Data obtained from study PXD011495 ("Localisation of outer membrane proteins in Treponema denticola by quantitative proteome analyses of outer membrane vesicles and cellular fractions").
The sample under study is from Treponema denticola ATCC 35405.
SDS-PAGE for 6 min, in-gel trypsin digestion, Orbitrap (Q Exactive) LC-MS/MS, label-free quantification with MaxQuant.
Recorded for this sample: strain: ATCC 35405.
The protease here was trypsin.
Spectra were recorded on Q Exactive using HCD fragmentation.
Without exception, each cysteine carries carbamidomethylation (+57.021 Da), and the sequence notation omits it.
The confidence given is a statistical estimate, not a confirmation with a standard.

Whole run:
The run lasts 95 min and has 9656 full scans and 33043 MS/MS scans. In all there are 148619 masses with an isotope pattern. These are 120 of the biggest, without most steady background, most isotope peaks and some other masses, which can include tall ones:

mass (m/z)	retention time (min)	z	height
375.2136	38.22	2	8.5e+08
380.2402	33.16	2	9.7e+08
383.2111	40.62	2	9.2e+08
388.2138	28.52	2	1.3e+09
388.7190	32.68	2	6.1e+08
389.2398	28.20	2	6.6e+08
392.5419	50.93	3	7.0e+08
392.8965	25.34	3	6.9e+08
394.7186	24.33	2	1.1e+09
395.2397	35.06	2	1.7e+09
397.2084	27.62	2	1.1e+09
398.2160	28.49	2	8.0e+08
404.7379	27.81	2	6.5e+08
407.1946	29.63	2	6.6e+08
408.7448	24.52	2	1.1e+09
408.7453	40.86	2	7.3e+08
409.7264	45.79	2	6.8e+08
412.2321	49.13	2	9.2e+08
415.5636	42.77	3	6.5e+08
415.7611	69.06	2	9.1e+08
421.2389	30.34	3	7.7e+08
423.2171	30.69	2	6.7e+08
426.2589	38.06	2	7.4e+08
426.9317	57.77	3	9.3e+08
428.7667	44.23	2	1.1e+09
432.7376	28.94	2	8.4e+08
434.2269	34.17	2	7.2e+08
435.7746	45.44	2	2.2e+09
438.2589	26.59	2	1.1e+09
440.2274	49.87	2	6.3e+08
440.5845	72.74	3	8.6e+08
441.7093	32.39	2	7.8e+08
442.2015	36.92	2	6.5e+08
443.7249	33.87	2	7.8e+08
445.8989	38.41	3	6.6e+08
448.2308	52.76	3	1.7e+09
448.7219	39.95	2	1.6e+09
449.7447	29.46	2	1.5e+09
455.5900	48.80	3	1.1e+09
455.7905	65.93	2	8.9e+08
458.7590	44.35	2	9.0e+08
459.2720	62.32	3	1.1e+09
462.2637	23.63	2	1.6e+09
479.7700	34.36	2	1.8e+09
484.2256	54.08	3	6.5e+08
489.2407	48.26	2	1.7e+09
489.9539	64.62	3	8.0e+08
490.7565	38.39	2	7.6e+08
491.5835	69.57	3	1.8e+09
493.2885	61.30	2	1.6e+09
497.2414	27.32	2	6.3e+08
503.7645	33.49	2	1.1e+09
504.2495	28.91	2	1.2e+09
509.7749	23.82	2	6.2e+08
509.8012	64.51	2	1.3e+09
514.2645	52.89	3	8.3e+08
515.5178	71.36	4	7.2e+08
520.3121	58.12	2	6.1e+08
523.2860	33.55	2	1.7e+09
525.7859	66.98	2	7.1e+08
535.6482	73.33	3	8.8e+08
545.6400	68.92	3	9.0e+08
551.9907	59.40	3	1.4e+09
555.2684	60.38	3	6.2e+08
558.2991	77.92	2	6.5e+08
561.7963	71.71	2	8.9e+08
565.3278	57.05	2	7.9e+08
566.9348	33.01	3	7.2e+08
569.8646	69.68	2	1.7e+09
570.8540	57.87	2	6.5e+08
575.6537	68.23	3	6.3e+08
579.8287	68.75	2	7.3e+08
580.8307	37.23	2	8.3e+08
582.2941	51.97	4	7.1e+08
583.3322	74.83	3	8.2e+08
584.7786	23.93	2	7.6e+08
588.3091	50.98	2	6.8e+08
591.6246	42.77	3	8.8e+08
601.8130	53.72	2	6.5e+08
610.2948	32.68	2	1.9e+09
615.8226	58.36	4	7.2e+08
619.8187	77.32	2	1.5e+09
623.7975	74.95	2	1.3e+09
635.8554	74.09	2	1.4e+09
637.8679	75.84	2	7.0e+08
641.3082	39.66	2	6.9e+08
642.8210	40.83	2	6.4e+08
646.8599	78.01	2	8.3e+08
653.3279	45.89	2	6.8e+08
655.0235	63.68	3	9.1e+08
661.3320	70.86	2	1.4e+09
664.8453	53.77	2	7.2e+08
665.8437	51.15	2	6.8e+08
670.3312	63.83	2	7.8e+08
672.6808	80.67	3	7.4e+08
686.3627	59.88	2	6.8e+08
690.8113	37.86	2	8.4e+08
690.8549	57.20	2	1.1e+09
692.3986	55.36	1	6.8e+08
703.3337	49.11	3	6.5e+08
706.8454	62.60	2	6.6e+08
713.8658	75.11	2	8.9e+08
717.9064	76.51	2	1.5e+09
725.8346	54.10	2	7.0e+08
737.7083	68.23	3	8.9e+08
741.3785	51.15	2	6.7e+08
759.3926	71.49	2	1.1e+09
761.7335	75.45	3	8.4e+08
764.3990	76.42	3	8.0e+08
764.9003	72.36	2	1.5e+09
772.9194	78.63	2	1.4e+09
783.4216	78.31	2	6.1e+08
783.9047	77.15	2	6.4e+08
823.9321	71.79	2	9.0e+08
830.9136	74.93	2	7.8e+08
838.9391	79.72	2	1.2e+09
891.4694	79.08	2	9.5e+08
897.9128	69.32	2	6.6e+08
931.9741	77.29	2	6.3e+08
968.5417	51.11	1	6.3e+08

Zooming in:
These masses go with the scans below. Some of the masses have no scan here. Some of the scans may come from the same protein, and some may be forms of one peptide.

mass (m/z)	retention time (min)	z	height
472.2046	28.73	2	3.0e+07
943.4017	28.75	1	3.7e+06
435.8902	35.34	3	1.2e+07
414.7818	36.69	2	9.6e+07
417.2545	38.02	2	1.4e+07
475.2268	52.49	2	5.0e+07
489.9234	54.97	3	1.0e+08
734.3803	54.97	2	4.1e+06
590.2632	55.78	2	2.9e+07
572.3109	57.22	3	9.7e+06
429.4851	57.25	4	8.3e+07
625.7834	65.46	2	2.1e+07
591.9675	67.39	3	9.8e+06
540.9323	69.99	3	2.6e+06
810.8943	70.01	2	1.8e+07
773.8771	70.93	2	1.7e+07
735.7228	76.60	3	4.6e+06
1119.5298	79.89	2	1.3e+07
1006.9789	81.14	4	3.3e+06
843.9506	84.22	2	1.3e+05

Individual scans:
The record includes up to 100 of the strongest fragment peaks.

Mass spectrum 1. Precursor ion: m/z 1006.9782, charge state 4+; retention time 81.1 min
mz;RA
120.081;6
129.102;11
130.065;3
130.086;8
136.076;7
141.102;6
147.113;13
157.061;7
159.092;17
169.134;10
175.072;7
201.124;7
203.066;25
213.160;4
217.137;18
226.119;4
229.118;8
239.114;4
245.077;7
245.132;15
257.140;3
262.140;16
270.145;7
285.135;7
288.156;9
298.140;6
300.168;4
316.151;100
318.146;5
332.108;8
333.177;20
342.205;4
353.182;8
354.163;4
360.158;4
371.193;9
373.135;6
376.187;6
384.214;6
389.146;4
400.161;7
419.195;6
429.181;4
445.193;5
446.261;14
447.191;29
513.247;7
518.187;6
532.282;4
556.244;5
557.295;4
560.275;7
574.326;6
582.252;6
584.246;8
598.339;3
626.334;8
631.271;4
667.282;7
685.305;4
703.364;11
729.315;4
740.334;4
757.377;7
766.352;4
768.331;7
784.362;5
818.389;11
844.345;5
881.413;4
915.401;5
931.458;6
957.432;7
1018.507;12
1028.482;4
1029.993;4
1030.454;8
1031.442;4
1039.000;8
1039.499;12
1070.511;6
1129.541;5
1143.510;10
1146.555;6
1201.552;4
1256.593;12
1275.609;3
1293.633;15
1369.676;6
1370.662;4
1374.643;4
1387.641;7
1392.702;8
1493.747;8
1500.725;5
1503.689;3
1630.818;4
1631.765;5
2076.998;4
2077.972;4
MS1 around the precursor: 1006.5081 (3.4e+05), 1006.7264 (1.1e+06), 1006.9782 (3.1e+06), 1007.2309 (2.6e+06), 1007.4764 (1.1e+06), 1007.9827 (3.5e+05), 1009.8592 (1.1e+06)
Top candidate: SDLMLWSDEIHFDLIMPGYEHTVFQSIDEQLADK at M+2 - high, 99%
Protein: cysteine-S-conjugate beta-lyase (TDE_1669, Q73M41)
Peak assignments: F immonium 120.081; y1-H2O 129.102; y1-NH3 130.086; Y immonium 136.076; y1 147.113; W immonium 159.092; a2 175.072; TV internal 201.124; b2 203.066; LM-CO internal 217.137; DL internal 229.118; HT internal 239.114; DE internal 245.077; LM internal 245.132; HF-CO internal 257.140; y2 262.140; HF internal 285.135; a3 288.156; b3-H2O 298.140; b3 316.151; PGY internal 318.146; SDE internal 332.108; y3 333.177; DLI internal 342.205; EQL-H2O internal 353.182; DLM internal 360.158; EQL internal 371.193; DEQ internal 373.135; FDL internal 376.187; WSD internal 389.146; HFD internal 400.161; a4 419.195; b4-H2O 429.181; SDEI internal 445.193; y4 446.261; b4 447.191; IHFD internal 513.247; WSDE internal 518.187; a5 532.282; y5-NH3 557.295; b5 560.275; PGYEH internal 584.246; y6 703.364; y7 818.389; y9 1018.507; y18-H2O 2+ 1029.993; y18 2+ 1039.000; y18 2+ isotope 1039.499; y10-NH3 1129.541; y10 1146.555; y11 1293.633; y12 1392.702; y13 1493.747; y14 1630.818; y18 2076.998

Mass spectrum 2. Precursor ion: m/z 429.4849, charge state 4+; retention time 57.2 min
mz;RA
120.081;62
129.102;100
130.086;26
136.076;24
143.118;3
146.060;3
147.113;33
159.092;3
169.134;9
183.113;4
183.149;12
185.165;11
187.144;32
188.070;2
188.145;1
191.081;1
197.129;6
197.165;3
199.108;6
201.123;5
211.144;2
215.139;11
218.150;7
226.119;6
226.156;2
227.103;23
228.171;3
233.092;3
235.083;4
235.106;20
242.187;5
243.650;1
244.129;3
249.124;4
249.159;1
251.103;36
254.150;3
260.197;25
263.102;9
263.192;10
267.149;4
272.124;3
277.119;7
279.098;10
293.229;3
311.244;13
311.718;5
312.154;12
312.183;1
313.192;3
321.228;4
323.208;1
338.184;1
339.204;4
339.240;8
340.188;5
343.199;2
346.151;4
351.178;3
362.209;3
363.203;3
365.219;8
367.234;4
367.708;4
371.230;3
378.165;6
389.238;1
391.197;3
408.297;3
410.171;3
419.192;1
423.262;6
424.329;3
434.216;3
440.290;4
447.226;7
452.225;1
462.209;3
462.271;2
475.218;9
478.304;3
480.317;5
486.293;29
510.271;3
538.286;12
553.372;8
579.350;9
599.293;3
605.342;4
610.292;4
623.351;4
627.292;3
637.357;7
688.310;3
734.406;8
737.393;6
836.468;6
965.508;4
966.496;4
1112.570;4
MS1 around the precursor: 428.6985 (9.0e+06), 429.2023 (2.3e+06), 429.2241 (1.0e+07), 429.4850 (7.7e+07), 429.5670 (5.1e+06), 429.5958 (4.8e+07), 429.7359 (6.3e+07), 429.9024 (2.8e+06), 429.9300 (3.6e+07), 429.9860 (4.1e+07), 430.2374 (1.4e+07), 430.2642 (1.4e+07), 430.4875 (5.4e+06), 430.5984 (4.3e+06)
Top candidate: IVKDFFEVNHPEIK - high, 99%
Protein: cysteine-S-conjugate beta-lyase (TDE_1669, Q73M41)
Peak assignments: F immonium 120.081; y1-H2O 129.102; y1-NH3 130.086; y1 147.113; a2 185.165; y2-H2O 242.187; y4 2+ 243.650; y2 260.197; y5 2+ 312.183; PEI internal 340.188; VKD internal 343.199; VNH internal 351.178; y3-H2O 371.230; y3 389.238; KDF internal 391.197; DFF internal 410.171; y4 486.293; y5-H2O 605.342; y5 623.351; y6 737.393; y7 836.468; y8 965.508; y9 1112.570
Further peaks fit a co-eluting peptide: TIKPIPVDYIK [z=3] - b2 215.139; y3 423.262; b4 440.290; y4 538.286; b5 553.372; y5 637.357; y6 734.406

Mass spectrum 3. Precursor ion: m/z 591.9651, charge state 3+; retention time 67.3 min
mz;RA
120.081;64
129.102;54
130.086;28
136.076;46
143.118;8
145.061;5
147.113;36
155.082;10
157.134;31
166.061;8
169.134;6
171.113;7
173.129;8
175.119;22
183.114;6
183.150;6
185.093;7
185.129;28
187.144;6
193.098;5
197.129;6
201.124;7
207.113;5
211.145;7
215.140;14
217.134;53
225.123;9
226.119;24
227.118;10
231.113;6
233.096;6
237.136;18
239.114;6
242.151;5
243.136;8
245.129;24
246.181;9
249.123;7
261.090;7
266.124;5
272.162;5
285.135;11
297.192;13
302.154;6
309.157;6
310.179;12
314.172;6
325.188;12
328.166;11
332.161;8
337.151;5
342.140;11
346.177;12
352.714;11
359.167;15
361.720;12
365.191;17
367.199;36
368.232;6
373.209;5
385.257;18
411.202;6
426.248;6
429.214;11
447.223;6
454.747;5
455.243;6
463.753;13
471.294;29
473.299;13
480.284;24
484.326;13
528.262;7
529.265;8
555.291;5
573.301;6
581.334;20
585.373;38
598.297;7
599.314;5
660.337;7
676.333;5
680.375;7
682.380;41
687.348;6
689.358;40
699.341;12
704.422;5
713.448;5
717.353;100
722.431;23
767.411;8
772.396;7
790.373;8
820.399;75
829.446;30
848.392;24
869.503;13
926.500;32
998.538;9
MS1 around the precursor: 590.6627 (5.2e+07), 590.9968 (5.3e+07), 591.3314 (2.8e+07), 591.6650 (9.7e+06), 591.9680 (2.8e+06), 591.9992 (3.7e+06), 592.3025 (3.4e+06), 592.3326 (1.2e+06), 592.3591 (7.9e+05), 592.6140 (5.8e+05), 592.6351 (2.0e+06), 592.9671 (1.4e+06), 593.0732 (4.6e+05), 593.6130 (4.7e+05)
Top candidate: SRDITSGMPFTTLGYK - high, 99%
Protein: cysteine-S-conjugate beta-lyase (TDE_1669, Q73M41)
Peak assignments: F immonium 120.081; y1-H2O 129.102; y1-NH3 130.086; Y immonium 136.076; y1 147.113; b2-NH3 227.118; TLG internal 272.162; y2 310.179; PFT-H2O internal 328.166; b3-NH3 342.140; PFT internal 346.177; b3 359.167; y3 367.199; TTLG internal 373.209; PFTT internal 447.223; y8-H2O 2+ 454.747; y8-NH3 2+ 455.243; y8 2+ 463.753; y4 480.284; b5-H2O 555.291; b5 573.301; y5 581.334; b6 660.337; y6 682.380; a7 689.358; b7-H2O 699.341; b7 717.353; a8 820.399; y7 829.446; b8 848.392; y8 926.500

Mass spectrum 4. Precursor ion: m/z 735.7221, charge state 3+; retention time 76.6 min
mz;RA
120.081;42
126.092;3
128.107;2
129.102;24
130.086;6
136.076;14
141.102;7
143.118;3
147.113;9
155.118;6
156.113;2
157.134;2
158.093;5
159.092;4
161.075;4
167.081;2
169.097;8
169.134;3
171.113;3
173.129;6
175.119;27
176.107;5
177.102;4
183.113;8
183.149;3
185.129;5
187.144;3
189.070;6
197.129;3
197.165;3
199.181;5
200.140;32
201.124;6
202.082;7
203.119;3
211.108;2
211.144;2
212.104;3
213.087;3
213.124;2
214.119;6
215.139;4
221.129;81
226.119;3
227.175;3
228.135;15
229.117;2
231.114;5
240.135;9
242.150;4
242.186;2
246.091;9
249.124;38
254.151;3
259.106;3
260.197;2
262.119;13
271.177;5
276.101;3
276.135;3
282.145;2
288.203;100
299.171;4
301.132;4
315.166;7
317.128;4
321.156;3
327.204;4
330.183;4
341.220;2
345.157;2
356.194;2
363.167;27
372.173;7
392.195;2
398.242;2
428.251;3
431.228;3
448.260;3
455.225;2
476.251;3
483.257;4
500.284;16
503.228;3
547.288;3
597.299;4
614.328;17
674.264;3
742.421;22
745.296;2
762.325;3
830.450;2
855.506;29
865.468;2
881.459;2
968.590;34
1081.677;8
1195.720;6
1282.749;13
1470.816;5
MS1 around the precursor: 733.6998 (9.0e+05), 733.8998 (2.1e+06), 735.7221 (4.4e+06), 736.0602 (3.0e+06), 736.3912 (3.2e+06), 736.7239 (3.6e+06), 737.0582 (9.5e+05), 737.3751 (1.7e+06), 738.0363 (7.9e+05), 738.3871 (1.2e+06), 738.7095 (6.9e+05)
Top candidate: TFNIAGMGMSNIIIKNPDIR - high, 99%
Protein: cysteine-S-conjugate beta-lyase (TDE_1669, Q73M41)
Peak assignments: F immonium 120.081; IA-CO internal 157.134; y1-NH3 158.093; GM-CO internal 161.075; y1 175.119; IA internal 185.129; GM internal 189.070; II-CO internal 199.181; NI-CO internal 200.140; DI-CO internal 201.124; SN internal 202.082; NP internal 212.104; PD internal 213.087; a2 221.129; II internal 227.175; NI internal 228.135; DI internal 229.117; b2-H2O 231.114; IAG internal 242.150; IK internal 242.186; GMG internal 246.091; b2 249.124; FN internal 262.119; y2-NH3 271.177; GMS internal 276.101; y2 288.203; NIA internal 299.171; SNI internal 315.166; AGMG internal 317.128; NII internal 341.220; b3-H2O 345.157; NIAG internal 356.194; b3 363.167; SNII internal 428.251; KNPD internal 455.225; b4 476.251; y4-NH3 483.257; y4 500.284; b5 547.288; y5-NH3 597.299; y5 614.328; y6 742.421; y7 855.506; y8 968.590; y9 1081.677; y10 1195.720; y11 1282.749; y13 1470.816

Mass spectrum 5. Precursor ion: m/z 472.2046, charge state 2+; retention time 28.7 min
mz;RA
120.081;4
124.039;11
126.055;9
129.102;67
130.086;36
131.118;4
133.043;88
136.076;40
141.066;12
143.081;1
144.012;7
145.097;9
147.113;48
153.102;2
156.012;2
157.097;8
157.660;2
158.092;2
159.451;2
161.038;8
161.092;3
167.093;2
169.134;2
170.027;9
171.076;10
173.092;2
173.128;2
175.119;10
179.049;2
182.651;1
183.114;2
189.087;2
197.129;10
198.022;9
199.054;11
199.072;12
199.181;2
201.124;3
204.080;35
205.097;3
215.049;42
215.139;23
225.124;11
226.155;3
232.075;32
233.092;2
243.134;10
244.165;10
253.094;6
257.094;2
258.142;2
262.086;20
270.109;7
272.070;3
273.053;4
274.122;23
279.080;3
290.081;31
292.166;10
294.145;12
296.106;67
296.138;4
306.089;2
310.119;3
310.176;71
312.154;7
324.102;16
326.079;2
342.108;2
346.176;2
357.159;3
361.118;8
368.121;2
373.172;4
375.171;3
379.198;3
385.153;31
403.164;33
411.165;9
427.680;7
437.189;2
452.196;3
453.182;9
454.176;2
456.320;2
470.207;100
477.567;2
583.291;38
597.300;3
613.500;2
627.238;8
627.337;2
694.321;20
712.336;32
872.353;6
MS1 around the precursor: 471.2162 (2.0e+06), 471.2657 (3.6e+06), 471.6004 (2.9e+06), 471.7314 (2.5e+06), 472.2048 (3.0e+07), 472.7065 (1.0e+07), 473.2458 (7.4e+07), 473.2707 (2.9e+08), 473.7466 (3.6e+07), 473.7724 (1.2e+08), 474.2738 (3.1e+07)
Top candidate: ACEICYK - high, 99%
Protein: cysteine-S-conjugate beta-lyase (TDE_1669, Q73M41)
Peak assignments: y1-H2O 129.102; y1-NH3 130.086; C(cam) immonium 133.043; Y immonium 136.076; y1 147.113; a2 204.080; b2 232.075; y2-H2O 292.166; y2 310.176; b3 361.118; CEI-H2O internal 385.153; CEI internal 403.164; y6-H2O 2+ 427.680; y3-H2O 452.196; y3-NH3 453.182; y3 470.207; y4 583.291; y5-H2O 694.321; y5 712.336

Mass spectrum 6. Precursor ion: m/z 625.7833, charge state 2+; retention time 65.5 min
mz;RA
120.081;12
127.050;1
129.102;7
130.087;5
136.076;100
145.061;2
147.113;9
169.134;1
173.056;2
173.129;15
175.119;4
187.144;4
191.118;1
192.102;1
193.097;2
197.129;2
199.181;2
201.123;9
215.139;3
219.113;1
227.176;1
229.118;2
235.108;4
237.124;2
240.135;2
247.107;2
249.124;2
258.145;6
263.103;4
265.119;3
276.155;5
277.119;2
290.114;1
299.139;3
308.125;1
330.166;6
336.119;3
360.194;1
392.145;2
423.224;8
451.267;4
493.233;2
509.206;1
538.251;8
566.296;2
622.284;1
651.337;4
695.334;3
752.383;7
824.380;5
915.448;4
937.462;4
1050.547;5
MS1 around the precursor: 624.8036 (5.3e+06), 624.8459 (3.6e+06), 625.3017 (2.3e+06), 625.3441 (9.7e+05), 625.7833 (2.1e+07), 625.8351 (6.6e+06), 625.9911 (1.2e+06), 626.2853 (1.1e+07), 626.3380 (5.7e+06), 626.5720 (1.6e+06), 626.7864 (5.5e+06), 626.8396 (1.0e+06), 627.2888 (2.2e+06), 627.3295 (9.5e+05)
Top candidate: DGYYTIDFEK - high, 99%
Protein: cysteine-S-conjugate beta-lyase (TDE_1669, Q73M41)
Peak assignments: F immonium 120.081; y1-H2O 129.102; y1-NH3 130.087; Y immonium 136.076; a2 145.061; y1 147.113; b2 173.056; TI-CO internal 187.144; TI-H2O internal 197.129; ID-CO internal 201.123; TI internal 215.139; ID internal 229.118; DF-CO internal 235.108; YT-CO internal 237.124; YT-H2O internal 247.107; FE-CO internal 249.124; y2-H2O 258.145; DF internal 263.103; YT internal 265.119; y2 276.155; FE internal 277.119; a3 308.125; TID internal 330.166; b3 336.119; DFE internal 392.145; y3 423.224; YTID internal 493.233; y4 538.251; y5 651.337; y6 752.383; y7 915.448

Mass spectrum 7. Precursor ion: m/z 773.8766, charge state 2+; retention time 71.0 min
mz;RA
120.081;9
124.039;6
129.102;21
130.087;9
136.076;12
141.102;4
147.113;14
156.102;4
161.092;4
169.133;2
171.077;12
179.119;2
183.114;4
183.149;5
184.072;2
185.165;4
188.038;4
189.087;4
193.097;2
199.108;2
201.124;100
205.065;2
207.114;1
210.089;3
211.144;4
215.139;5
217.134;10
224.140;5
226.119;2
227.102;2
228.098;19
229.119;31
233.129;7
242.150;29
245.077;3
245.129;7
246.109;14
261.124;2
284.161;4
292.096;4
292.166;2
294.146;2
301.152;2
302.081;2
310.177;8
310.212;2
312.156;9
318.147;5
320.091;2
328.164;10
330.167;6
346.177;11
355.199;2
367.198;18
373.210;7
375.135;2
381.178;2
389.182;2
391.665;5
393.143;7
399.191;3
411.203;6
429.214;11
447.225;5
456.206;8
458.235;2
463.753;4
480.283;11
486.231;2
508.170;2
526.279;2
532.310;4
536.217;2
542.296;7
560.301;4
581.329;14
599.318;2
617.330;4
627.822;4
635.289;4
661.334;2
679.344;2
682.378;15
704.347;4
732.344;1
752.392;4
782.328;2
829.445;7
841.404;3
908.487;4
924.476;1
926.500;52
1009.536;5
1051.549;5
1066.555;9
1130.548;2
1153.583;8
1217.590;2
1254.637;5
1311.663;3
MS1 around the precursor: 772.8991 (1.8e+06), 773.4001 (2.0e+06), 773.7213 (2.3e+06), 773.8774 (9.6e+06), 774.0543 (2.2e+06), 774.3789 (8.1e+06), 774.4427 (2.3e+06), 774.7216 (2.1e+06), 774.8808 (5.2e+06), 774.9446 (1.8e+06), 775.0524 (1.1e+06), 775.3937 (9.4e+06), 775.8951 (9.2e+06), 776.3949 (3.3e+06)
Relative to scan 3, this peptide measures about 227.13 Da lighter. Recurring here: that scan's y2, y3, y4, y5, y6, y7, y8 and y8 2+.
Top candidate: DITSGM(+15.99)PFTTLGYK - high, 99%
Protein: cysteine-S-conjugate beta-lyase (TDE_1669, Q73M41)
Peak assignments: F immonium 120.081; y1-H2O 129.102; y1-NH3 130.087; Y immonium 136.076; y1 147.113; TS-CO internal 161.092; TS-H2O internal 171.077; TS internal 189.087; a2 201.124; GM(+15.99) internal 205.065; IT internal 215.139; PF-CO internal 217.134; TSG-H2O internal 228.098; b2 229.119; PF internal 245.129; TSG internal 246.109; SGM(+15.99) internal 292.096; y2-H2O 292.166; y2 310.177; b3-H2O 312.156; PFT-H2O internal 328.164; b3 330.167; PFT internal 346.177; y3 367.198; TTLG internal 373.210; TSGM(+15.99) internal 393.143; b4-H2O 399.191; PFTT internal 447.225; b5-H2O 456.206; y8 2+ 463.753; y4 480.283; y5 581.329; PFTTLG internal 617.330; y6 682.378; y7 829.445; y8-H2O 908.487; y8 926.500; y9-CH4SO 1009.536; y10-CH4SO 1066.555; y10 1130.548; y11-CH4SO 1153.583; y11 1217.590; y12-CH4SO 1254.637

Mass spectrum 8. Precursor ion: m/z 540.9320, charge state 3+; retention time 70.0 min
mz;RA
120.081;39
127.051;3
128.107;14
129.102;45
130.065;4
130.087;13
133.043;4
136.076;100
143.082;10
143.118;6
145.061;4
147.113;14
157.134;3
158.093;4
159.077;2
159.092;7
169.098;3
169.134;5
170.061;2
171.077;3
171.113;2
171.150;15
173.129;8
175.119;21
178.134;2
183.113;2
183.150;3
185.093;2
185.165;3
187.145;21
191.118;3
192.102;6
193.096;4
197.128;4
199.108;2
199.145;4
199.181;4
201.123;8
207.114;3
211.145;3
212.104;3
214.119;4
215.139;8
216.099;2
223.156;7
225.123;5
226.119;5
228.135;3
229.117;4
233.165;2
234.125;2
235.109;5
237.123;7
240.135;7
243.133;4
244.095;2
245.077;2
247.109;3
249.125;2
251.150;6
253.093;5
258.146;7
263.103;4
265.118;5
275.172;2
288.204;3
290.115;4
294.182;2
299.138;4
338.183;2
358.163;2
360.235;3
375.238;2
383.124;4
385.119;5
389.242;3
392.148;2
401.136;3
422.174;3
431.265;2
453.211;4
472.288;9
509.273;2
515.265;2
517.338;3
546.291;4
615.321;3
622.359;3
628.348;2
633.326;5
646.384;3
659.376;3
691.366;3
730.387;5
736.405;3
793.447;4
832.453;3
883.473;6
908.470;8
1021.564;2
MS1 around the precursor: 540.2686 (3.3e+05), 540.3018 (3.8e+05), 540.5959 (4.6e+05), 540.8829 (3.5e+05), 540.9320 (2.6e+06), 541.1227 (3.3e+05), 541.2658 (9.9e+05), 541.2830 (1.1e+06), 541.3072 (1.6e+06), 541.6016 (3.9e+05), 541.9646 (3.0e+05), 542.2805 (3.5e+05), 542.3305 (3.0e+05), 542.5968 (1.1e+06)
Relative to scan 6, this peptide measures about 370.22 Da heavier. Shared peaks include that scan's y1. Moved by the same mass: scan 6's y2 to 646.384 (y5 here), y3 to 793.447 (y6 here), y4 to 908.470 (y7 here), y5 to 1021.564 (y8 here).
Top candidate: DGYYTIDFEKLEK - high, 99%
Protein: cysteine-S-conjugate beta-lyase (TDE_1669, Q73M41)
Peak assignments: F immonium 120.081; y1-H2O 129.102; y1-NH3 130.087; Y immonium 136.076; a2 145.061; y1 147.113; y2-H2O 258.146; y3 389.242; DFE internal 392.148; y4 517.338; y5 646.384; y6 793.447; y7 908.470; y8 1021.564

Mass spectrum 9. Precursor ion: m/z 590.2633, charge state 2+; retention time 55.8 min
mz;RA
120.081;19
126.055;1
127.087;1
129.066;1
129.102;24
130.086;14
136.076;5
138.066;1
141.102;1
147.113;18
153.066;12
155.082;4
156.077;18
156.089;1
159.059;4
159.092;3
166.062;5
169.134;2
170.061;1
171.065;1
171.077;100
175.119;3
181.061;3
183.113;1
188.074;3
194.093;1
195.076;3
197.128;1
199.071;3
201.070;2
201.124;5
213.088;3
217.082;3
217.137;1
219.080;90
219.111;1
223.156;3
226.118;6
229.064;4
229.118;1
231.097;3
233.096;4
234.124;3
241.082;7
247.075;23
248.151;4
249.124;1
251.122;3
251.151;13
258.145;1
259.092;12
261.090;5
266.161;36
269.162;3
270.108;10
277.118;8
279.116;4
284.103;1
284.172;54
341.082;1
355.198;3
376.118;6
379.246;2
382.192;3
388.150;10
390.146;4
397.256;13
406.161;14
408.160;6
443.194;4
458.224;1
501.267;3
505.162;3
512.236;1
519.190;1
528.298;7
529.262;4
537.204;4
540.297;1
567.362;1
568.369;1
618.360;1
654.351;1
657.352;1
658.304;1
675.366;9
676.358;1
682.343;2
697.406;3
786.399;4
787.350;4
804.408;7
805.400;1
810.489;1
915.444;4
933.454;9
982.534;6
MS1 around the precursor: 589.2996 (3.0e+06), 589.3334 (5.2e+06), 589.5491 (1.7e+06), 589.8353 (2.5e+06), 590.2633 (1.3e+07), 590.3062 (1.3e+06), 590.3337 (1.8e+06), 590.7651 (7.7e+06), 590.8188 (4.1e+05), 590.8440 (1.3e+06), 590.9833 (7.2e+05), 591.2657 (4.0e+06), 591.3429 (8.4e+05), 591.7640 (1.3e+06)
Top candidate: DMEEFMIHK - high, 99%
Protein: cysteine-S-conjugate beta-lyase (TDE_1669, Q73M41)
Peak assignments: F immonium 120.081; y1-H2O 129.102; y1-NH3 130.086; y1 147.113; a2 219.080; b2-H2O 229.064; b2 247.075; y2-H2O 266.161; y2 284.172; b3 376.118; y3-H2O 379.246; MIH internal 382.192; EEF-H2O internal 388.150; EFM-H2O internal 390.146; y3 397.256; EEF internal 406.161; EFM internal 408.160; y7-H2O 2+ 458.224; b4 505.162; y4 528.298; FMIH internal 529.262; MEEF internal 537.204; y5 675.366; y6-H2O 786.399; y6 804.408; y7-H2O 915.444; y7 933.454

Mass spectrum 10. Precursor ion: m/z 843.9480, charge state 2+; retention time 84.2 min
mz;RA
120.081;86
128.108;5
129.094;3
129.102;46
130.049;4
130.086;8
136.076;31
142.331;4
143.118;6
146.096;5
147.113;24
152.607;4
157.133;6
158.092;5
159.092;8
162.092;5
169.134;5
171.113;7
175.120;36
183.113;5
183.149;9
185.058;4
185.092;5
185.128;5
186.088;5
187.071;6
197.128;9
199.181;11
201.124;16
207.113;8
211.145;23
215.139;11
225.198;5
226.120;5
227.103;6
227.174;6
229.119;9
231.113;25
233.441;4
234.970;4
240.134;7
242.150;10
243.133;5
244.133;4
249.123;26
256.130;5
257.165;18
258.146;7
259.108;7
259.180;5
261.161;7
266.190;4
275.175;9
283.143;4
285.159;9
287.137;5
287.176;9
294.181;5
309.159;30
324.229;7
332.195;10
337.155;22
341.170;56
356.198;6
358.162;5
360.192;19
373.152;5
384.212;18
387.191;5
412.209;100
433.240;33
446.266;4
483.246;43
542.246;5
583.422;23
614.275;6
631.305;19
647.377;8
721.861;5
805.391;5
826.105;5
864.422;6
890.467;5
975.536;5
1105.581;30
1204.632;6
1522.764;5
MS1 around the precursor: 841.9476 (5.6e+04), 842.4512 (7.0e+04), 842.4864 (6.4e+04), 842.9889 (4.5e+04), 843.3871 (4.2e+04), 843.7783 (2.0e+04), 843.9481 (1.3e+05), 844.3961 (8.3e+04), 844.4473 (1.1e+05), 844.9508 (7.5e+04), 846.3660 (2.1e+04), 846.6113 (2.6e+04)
Top candidate: no reliable match

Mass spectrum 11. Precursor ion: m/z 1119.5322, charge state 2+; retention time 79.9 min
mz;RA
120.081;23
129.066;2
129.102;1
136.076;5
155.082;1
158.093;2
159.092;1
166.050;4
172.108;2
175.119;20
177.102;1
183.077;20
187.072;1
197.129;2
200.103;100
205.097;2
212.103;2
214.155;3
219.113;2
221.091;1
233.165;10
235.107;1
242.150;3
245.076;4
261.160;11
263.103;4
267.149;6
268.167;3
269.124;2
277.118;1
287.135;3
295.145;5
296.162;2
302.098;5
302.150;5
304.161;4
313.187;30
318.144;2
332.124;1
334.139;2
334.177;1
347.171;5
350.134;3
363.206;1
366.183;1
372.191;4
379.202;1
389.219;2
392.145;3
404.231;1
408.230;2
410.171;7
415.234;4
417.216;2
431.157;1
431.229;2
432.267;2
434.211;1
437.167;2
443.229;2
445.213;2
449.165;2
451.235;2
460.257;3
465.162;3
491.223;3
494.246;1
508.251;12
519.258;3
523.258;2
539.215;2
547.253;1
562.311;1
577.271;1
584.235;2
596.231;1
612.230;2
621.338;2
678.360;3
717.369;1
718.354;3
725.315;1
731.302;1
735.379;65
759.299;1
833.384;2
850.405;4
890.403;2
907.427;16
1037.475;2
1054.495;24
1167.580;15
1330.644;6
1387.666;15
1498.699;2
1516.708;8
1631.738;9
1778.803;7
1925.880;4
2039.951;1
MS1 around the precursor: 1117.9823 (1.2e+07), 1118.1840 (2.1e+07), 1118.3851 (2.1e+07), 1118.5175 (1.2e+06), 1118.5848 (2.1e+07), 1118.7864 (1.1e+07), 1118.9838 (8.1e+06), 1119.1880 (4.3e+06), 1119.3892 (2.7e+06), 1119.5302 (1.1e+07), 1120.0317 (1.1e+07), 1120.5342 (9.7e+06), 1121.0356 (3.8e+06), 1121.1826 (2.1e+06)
Top candidate: AQIFFDEGYIFGDGGIGFER - high, 99%
Protein: cysteine-S-conjugate beta-lyase (TDE_1669, Q73M41)
Peak assignments: F immonium 120.081; Y immonium 136.076; y1-NH3 158.093; a2 172.108; y1 175.119; FG-CO internal 177.102; b2-NH3 183.077; EG internal 187.072; b2 200.103; FG internal 205.097; QI-CO internal 214.155; GY internal 221.091; IF-CO internal 233.165; FD-CO internal 235.107; QI internal 242.150; DE internal 245.076; IF internal 261.160; FD internal 263.103; FF-CO internal 267.149; FE internal 277.118; y2-NH3 287.135; FF internal 295.145; b3-NH3 296.162; DEG internal 302.098; y2 304.161; b3 313.187; EGY-H2O internal 332.124; GFE internal 334.139; GYI internal 334.177; EGY internal 350.134; QIF internal 389.219; FDE internal 392.145; IFF internal 408.230; FFD internal 410.171; b4-NH3 443.229; FDEG internal 449.165; y3 451.235; b4 460.257; DEGY internal 465.162; y4-NH3 491.223; y4 508.251; IFFD internal 523.258; FFDE internal 539.215; y5 621.338; y6 678.360; y7-H2O 717.369; y7-NH3 718.354; y7 735.379; b7-H2O 833.384; y8 850.405; b8-H2O 890.403; y9 907.427; y10-NH3 1037.475; y10 1054.495; y11 1167.580; y12 1330.644; y13 1387.666; y14-H2O 1498.699; y14 1516.708; y15 1631.738; y16 1778.803; y17 1925.880

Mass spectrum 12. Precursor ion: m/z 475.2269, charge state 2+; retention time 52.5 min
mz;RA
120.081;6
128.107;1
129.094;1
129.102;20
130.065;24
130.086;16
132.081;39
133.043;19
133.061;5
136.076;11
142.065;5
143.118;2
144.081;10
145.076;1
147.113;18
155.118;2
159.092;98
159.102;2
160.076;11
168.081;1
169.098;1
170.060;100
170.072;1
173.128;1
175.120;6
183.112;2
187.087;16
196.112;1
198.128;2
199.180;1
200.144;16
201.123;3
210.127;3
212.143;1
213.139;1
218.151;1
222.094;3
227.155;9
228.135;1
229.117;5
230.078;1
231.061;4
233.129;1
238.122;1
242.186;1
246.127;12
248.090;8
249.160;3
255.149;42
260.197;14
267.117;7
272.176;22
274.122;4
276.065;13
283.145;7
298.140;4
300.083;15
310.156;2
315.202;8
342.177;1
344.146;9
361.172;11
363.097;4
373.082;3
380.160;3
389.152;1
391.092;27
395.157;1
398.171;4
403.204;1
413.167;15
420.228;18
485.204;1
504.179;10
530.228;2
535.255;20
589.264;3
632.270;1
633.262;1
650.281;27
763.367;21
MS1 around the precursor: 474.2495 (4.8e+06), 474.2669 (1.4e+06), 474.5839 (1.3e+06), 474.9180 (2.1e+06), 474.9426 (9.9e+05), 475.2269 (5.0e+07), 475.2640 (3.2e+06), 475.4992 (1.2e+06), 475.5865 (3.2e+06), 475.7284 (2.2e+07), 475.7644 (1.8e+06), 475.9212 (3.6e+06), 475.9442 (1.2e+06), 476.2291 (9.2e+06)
Top candidate: WLDDCIK - high, 99%
Protein: cysteine-S-conjugate beta-lyase (TDE_1669, Q73M41)
Peak assignments: y1-H2O 129.102; y1-NH3 130.086; C(cam) immonium 133.043; y1 147.113; W immonium 159.092; y2-H2O 242.186; y2 260.197; a2 272.176; LDD internal 344.146; DCI internal 389.152; DDC internal 391.092; y3-NH3 403.204; y3 420.228; LDDC internal 504.179; b4 530.228; y4 535.255; y5-H2O 632.270; y5-NH3 633.262; y5 650.281; y6 763.367

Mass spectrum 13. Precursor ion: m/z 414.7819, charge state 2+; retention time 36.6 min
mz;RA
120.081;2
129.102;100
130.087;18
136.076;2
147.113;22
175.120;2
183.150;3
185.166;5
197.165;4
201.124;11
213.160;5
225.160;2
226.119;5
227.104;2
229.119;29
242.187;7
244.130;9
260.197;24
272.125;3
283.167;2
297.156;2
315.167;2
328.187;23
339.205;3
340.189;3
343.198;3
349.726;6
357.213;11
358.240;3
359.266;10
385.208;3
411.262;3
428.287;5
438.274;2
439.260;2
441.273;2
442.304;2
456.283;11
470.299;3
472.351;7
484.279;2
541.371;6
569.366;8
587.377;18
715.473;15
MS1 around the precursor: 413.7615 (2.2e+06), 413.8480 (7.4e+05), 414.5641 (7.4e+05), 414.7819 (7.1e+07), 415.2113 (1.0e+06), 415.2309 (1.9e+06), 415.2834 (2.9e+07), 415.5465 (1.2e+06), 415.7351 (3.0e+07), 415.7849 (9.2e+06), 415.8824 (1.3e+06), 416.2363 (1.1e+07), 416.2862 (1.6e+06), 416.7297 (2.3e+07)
Top candidate: IKDIVLK - high, 99%
Protein: cysteine-S-conjugate beta-lyase (TDE_1669, Q73M41)
Peak assignments: y1-H2O 129.102; y1-NH3 130.087; y1 147.113; b2-NH3 225.160; b2 242.187; y2 260.197; DIV internal 328.187; b3-H2O 339.205; b3-NH3 340.189; y6-NH3 2+ 349.726; b3 357.213; y6 2+ 358.240; y3 359.266; DIVL internal 441.273; a4 442.304; KDIV internal 456.283; b4 470.299; y4 472.351; a5 541.371; b5 569.366; y5 587.377; y6 715.473

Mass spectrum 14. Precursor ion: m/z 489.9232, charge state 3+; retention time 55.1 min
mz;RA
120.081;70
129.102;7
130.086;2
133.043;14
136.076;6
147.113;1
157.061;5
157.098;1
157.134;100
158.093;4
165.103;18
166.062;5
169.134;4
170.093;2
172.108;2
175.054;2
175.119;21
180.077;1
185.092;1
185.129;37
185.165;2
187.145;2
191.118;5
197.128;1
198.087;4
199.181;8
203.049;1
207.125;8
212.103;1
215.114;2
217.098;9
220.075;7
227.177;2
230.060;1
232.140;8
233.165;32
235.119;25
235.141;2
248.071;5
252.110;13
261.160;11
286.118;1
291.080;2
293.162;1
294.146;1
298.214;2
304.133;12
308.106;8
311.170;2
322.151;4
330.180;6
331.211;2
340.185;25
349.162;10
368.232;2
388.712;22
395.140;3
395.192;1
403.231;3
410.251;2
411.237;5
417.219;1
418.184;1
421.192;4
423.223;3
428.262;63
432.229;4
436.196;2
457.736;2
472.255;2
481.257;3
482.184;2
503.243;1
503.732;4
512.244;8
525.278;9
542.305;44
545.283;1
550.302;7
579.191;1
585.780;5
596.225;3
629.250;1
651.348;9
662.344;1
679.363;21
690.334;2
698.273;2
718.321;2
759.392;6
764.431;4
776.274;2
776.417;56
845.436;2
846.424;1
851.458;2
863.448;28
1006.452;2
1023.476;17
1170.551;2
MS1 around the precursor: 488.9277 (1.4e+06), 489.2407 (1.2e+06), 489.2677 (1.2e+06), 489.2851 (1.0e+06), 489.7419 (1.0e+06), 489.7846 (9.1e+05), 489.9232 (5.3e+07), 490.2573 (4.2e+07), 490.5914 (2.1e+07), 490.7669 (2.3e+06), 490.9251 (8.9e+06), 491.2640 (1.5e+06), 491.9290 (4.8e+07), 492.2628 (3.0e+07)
Top candidate: ALLFCSPHNPVGR - high, 99%
Protein: cysteine-S-conjugate beta-lyase (TDE_1669, Q73M41)
Peak assignments: F immonium 120.081; VG-CO internal 129.102; C(cam) immonium 133.043; VG internal 157.098; a2 157.134; y1-NH3 158.093; PV-CO internal 169.134; y1 175.119; SP internal 185.092; b2 185.129; PV internal 197.128; LL-CO internal 199.181; PH-CO internal 207.125; NP internal 212.103; y2-NH3 215.114; CS-CO internal 220.075; LL internal 227.177; CS-H2O internal 230.060; y2 232.140; LF-CO internal 233.165; PH internal 235.119; CS internal 248.071; HN internal 252.110; LF internal 261.160; b3 298.214; FC internal 308.106; NPV internal 311.170; SPH internal 322.151; y3 331.211; y6 2+ 340.185; PHN internal 349.162; y7 2+ 388.712; FCS internal 395.140; y4-H2O 410.251; y4-NH3 411.237; LFC internal 421.192; y8-H2O 2+ 423.223; y4 428.262; y8 2+ 432.229; SPHN internal 436.196; CSPH internal 482.184; y9-H2O 2+ 503.243; y9-NH3 2+ 503.732; y9 2+ 512.244; y5-NH3 525.278; y5 542.305; PHNPV internal 545.283; y10 2+ 585.780; y6-NH3 662.344; y6 679.363; y7-NH3 759.392; y7 776.417; y8-H2O 845.436; y8-NH3 846.424; y8 863.448; y9-NH3 1006.452; y9 1023.476; y10 1170.551

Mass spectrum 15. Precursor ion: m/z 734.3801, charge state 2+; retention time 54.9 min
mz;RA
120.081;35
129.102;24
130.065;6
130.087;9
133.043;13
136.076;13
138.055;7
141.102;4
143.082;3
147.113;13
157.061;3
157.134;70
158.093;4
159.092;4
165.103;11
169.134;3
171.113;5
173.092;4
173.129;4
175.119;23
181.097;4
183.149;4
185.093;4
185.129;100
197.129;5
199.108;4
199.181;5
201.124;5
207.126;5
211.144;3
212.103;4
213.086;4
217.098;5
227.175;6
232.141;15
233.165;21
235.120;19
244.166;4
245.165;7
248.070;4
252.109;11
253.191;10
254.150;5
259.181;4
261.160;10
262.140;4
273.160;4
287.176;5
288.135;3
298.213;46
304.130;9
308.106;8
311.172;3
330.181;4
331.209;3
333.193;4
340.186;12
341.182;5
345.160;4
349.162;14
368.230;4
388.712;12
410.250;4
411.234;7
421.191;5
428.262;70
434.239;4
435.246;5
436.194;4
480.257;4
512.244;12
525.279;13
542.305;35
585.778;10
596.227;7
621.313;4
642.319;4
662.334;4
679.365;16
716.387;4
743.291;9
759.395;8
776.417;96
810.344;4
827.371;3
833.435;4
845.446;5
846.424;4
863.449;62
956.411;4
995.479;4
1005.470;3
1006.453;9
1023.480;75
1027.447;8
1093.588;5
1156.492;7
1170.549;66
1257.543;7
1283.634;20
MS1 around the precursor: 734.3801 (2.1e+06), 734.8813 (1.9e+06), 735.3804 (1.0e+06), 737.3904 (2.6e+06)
Same neutral mass as scan 14, at another charge and at about the same time. Recurring here: scan 14's y6 2+, y7, y7 2+, y8, y9, y9 2+, y10 and y10 2+.
Top candidate: ALLFCSPHNPVGR - high, 99%
Protein: cysteine-S-conjugate beta-lyase (TDE_1669, Q73M41)
Peak assignments: F immonium 120.081; C(cam) immonium 133.043; a2 157.134; y1-NH3 158.093; PV-CO internal 169.134; y1 175.119; SP internal 185.093; b2 185.129; PV internal 197.129; LL-CO internal 199.181; PH-CO internal 207.126; NP internal 212.103; LL internal 227.175; y2 232.141; LF-CO internal 233.165; PH internal 235.120; CS internal 248.070; HN internal 252.109; PVG internal 254.150; LF internal 261.160; b3 298.213; FC internal 308.106; NPV internal 311.172; y3 331.209; y6 2+ 340.186; PHN internal 349.162; y7 2+ 388.712; y4-H2O 410.250; y4-NH3 411.234; LFC internal 421.191; y4 428.262; SPHN internal 436.194; y9 2+ 512.244; y5-NH3 525.279; y5 542.305; y10 2+ 585.778; y11 2+ 642.319; y6-NH3 662.334; y6 679.365; y7-NH3 759.395; y7 776.417; y8-H2O 845.446; y8-NH3 846.424; y8 863.449; y9-H2O 1005.470; y9-NH3 1006.453; y9 1023.480; y10 1170.549; y11 1283.634

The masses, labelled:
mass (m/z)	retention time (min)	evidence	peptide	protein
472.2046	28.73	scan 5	ACEICYK	cysteine-S-conjugate beta-lyase (Q73M41)
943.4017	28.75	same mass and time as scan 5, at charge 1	ACEICYK	cysteine-S-conjugate beta-lyase (Q73M41)
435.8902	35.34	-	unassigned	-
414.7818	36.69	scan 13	IKDIVLK	cysteine-S-conjugate beta-lyase (Q73M41)
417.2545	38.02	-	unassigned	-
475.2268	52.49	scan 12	WLDDCIK	cysteine-S-conjugate beta-lyase (Q73M41)
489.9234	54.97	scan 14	ALLFCSPHNPVGR	cysteine-S-conjugate beta-lyase (Q73M41)
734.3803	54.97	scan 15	ALLFCSPHNPVGR	cysteine-S-conjugate beta-lyase (Q73M41)
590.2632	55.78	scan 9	DMEEFMIHK	cysteine-S-conjugate beta-lyase (Q73M41)
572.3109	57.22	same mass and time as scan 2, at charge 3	IVKDFFEVNHPEIK	cysteine-S-conjugate beta-lyase (Q73M41)
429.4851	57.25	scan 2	IVKDFFEVNHPEIK	cysteine-S-conjugate beta-lyase (Q73M41)
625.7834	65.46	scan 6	DGYYTIDFEK	cysteine-S-conjugate beta-lyase (Q73M41)
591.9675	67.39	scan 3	SRDITSGMPFTTLGYK	cysteine-S-conjugate beta-lyase (Q73M41)
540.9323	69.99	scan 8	DGYYTIDFEKLEK	cysteine-S-conjugate beta-lyase (Q73M41)
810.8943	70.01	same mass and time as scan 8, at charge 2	DGYYTIDFEKLEK	cysteine-S-conjugate beta-lyase (Q73M41)
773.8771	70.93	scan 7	DITSGM(+15.99)PFTTLGYK	cysteine-S-conjugate beta-lyase (Q73M41)
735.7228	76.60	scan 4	TFNIAGMGMSNIIIKNPDIR	cysteine-S-conjugate beta-lyase (Q73M41)
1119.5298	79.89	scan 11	AQIFFDEGYIFGDGGIGFER	cysteine-S-conjugate beta-lyase (Q73M41)
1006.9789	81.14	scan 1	SDLMLWSDEIHFDLIMPGYEHTVFQSIDEQLADK at M+2	cysteine-S-conjugate beta-lyase (Q73M41)
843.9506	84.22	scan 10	unassigned	-

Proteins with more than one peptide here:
- Scans 1, 2, 3, 4, 5, 6, 7, 8, 9, 11, 12, 13, 14 and 15: 13 peptides of cysteine-S-conjugate beta-lyase (TDE_1669, Q73M41). These scans cover residues 146-158, 167-179, 189-229, 239-258, 264-286, 291-297, 305-318 and 341-369 of its 397 residues.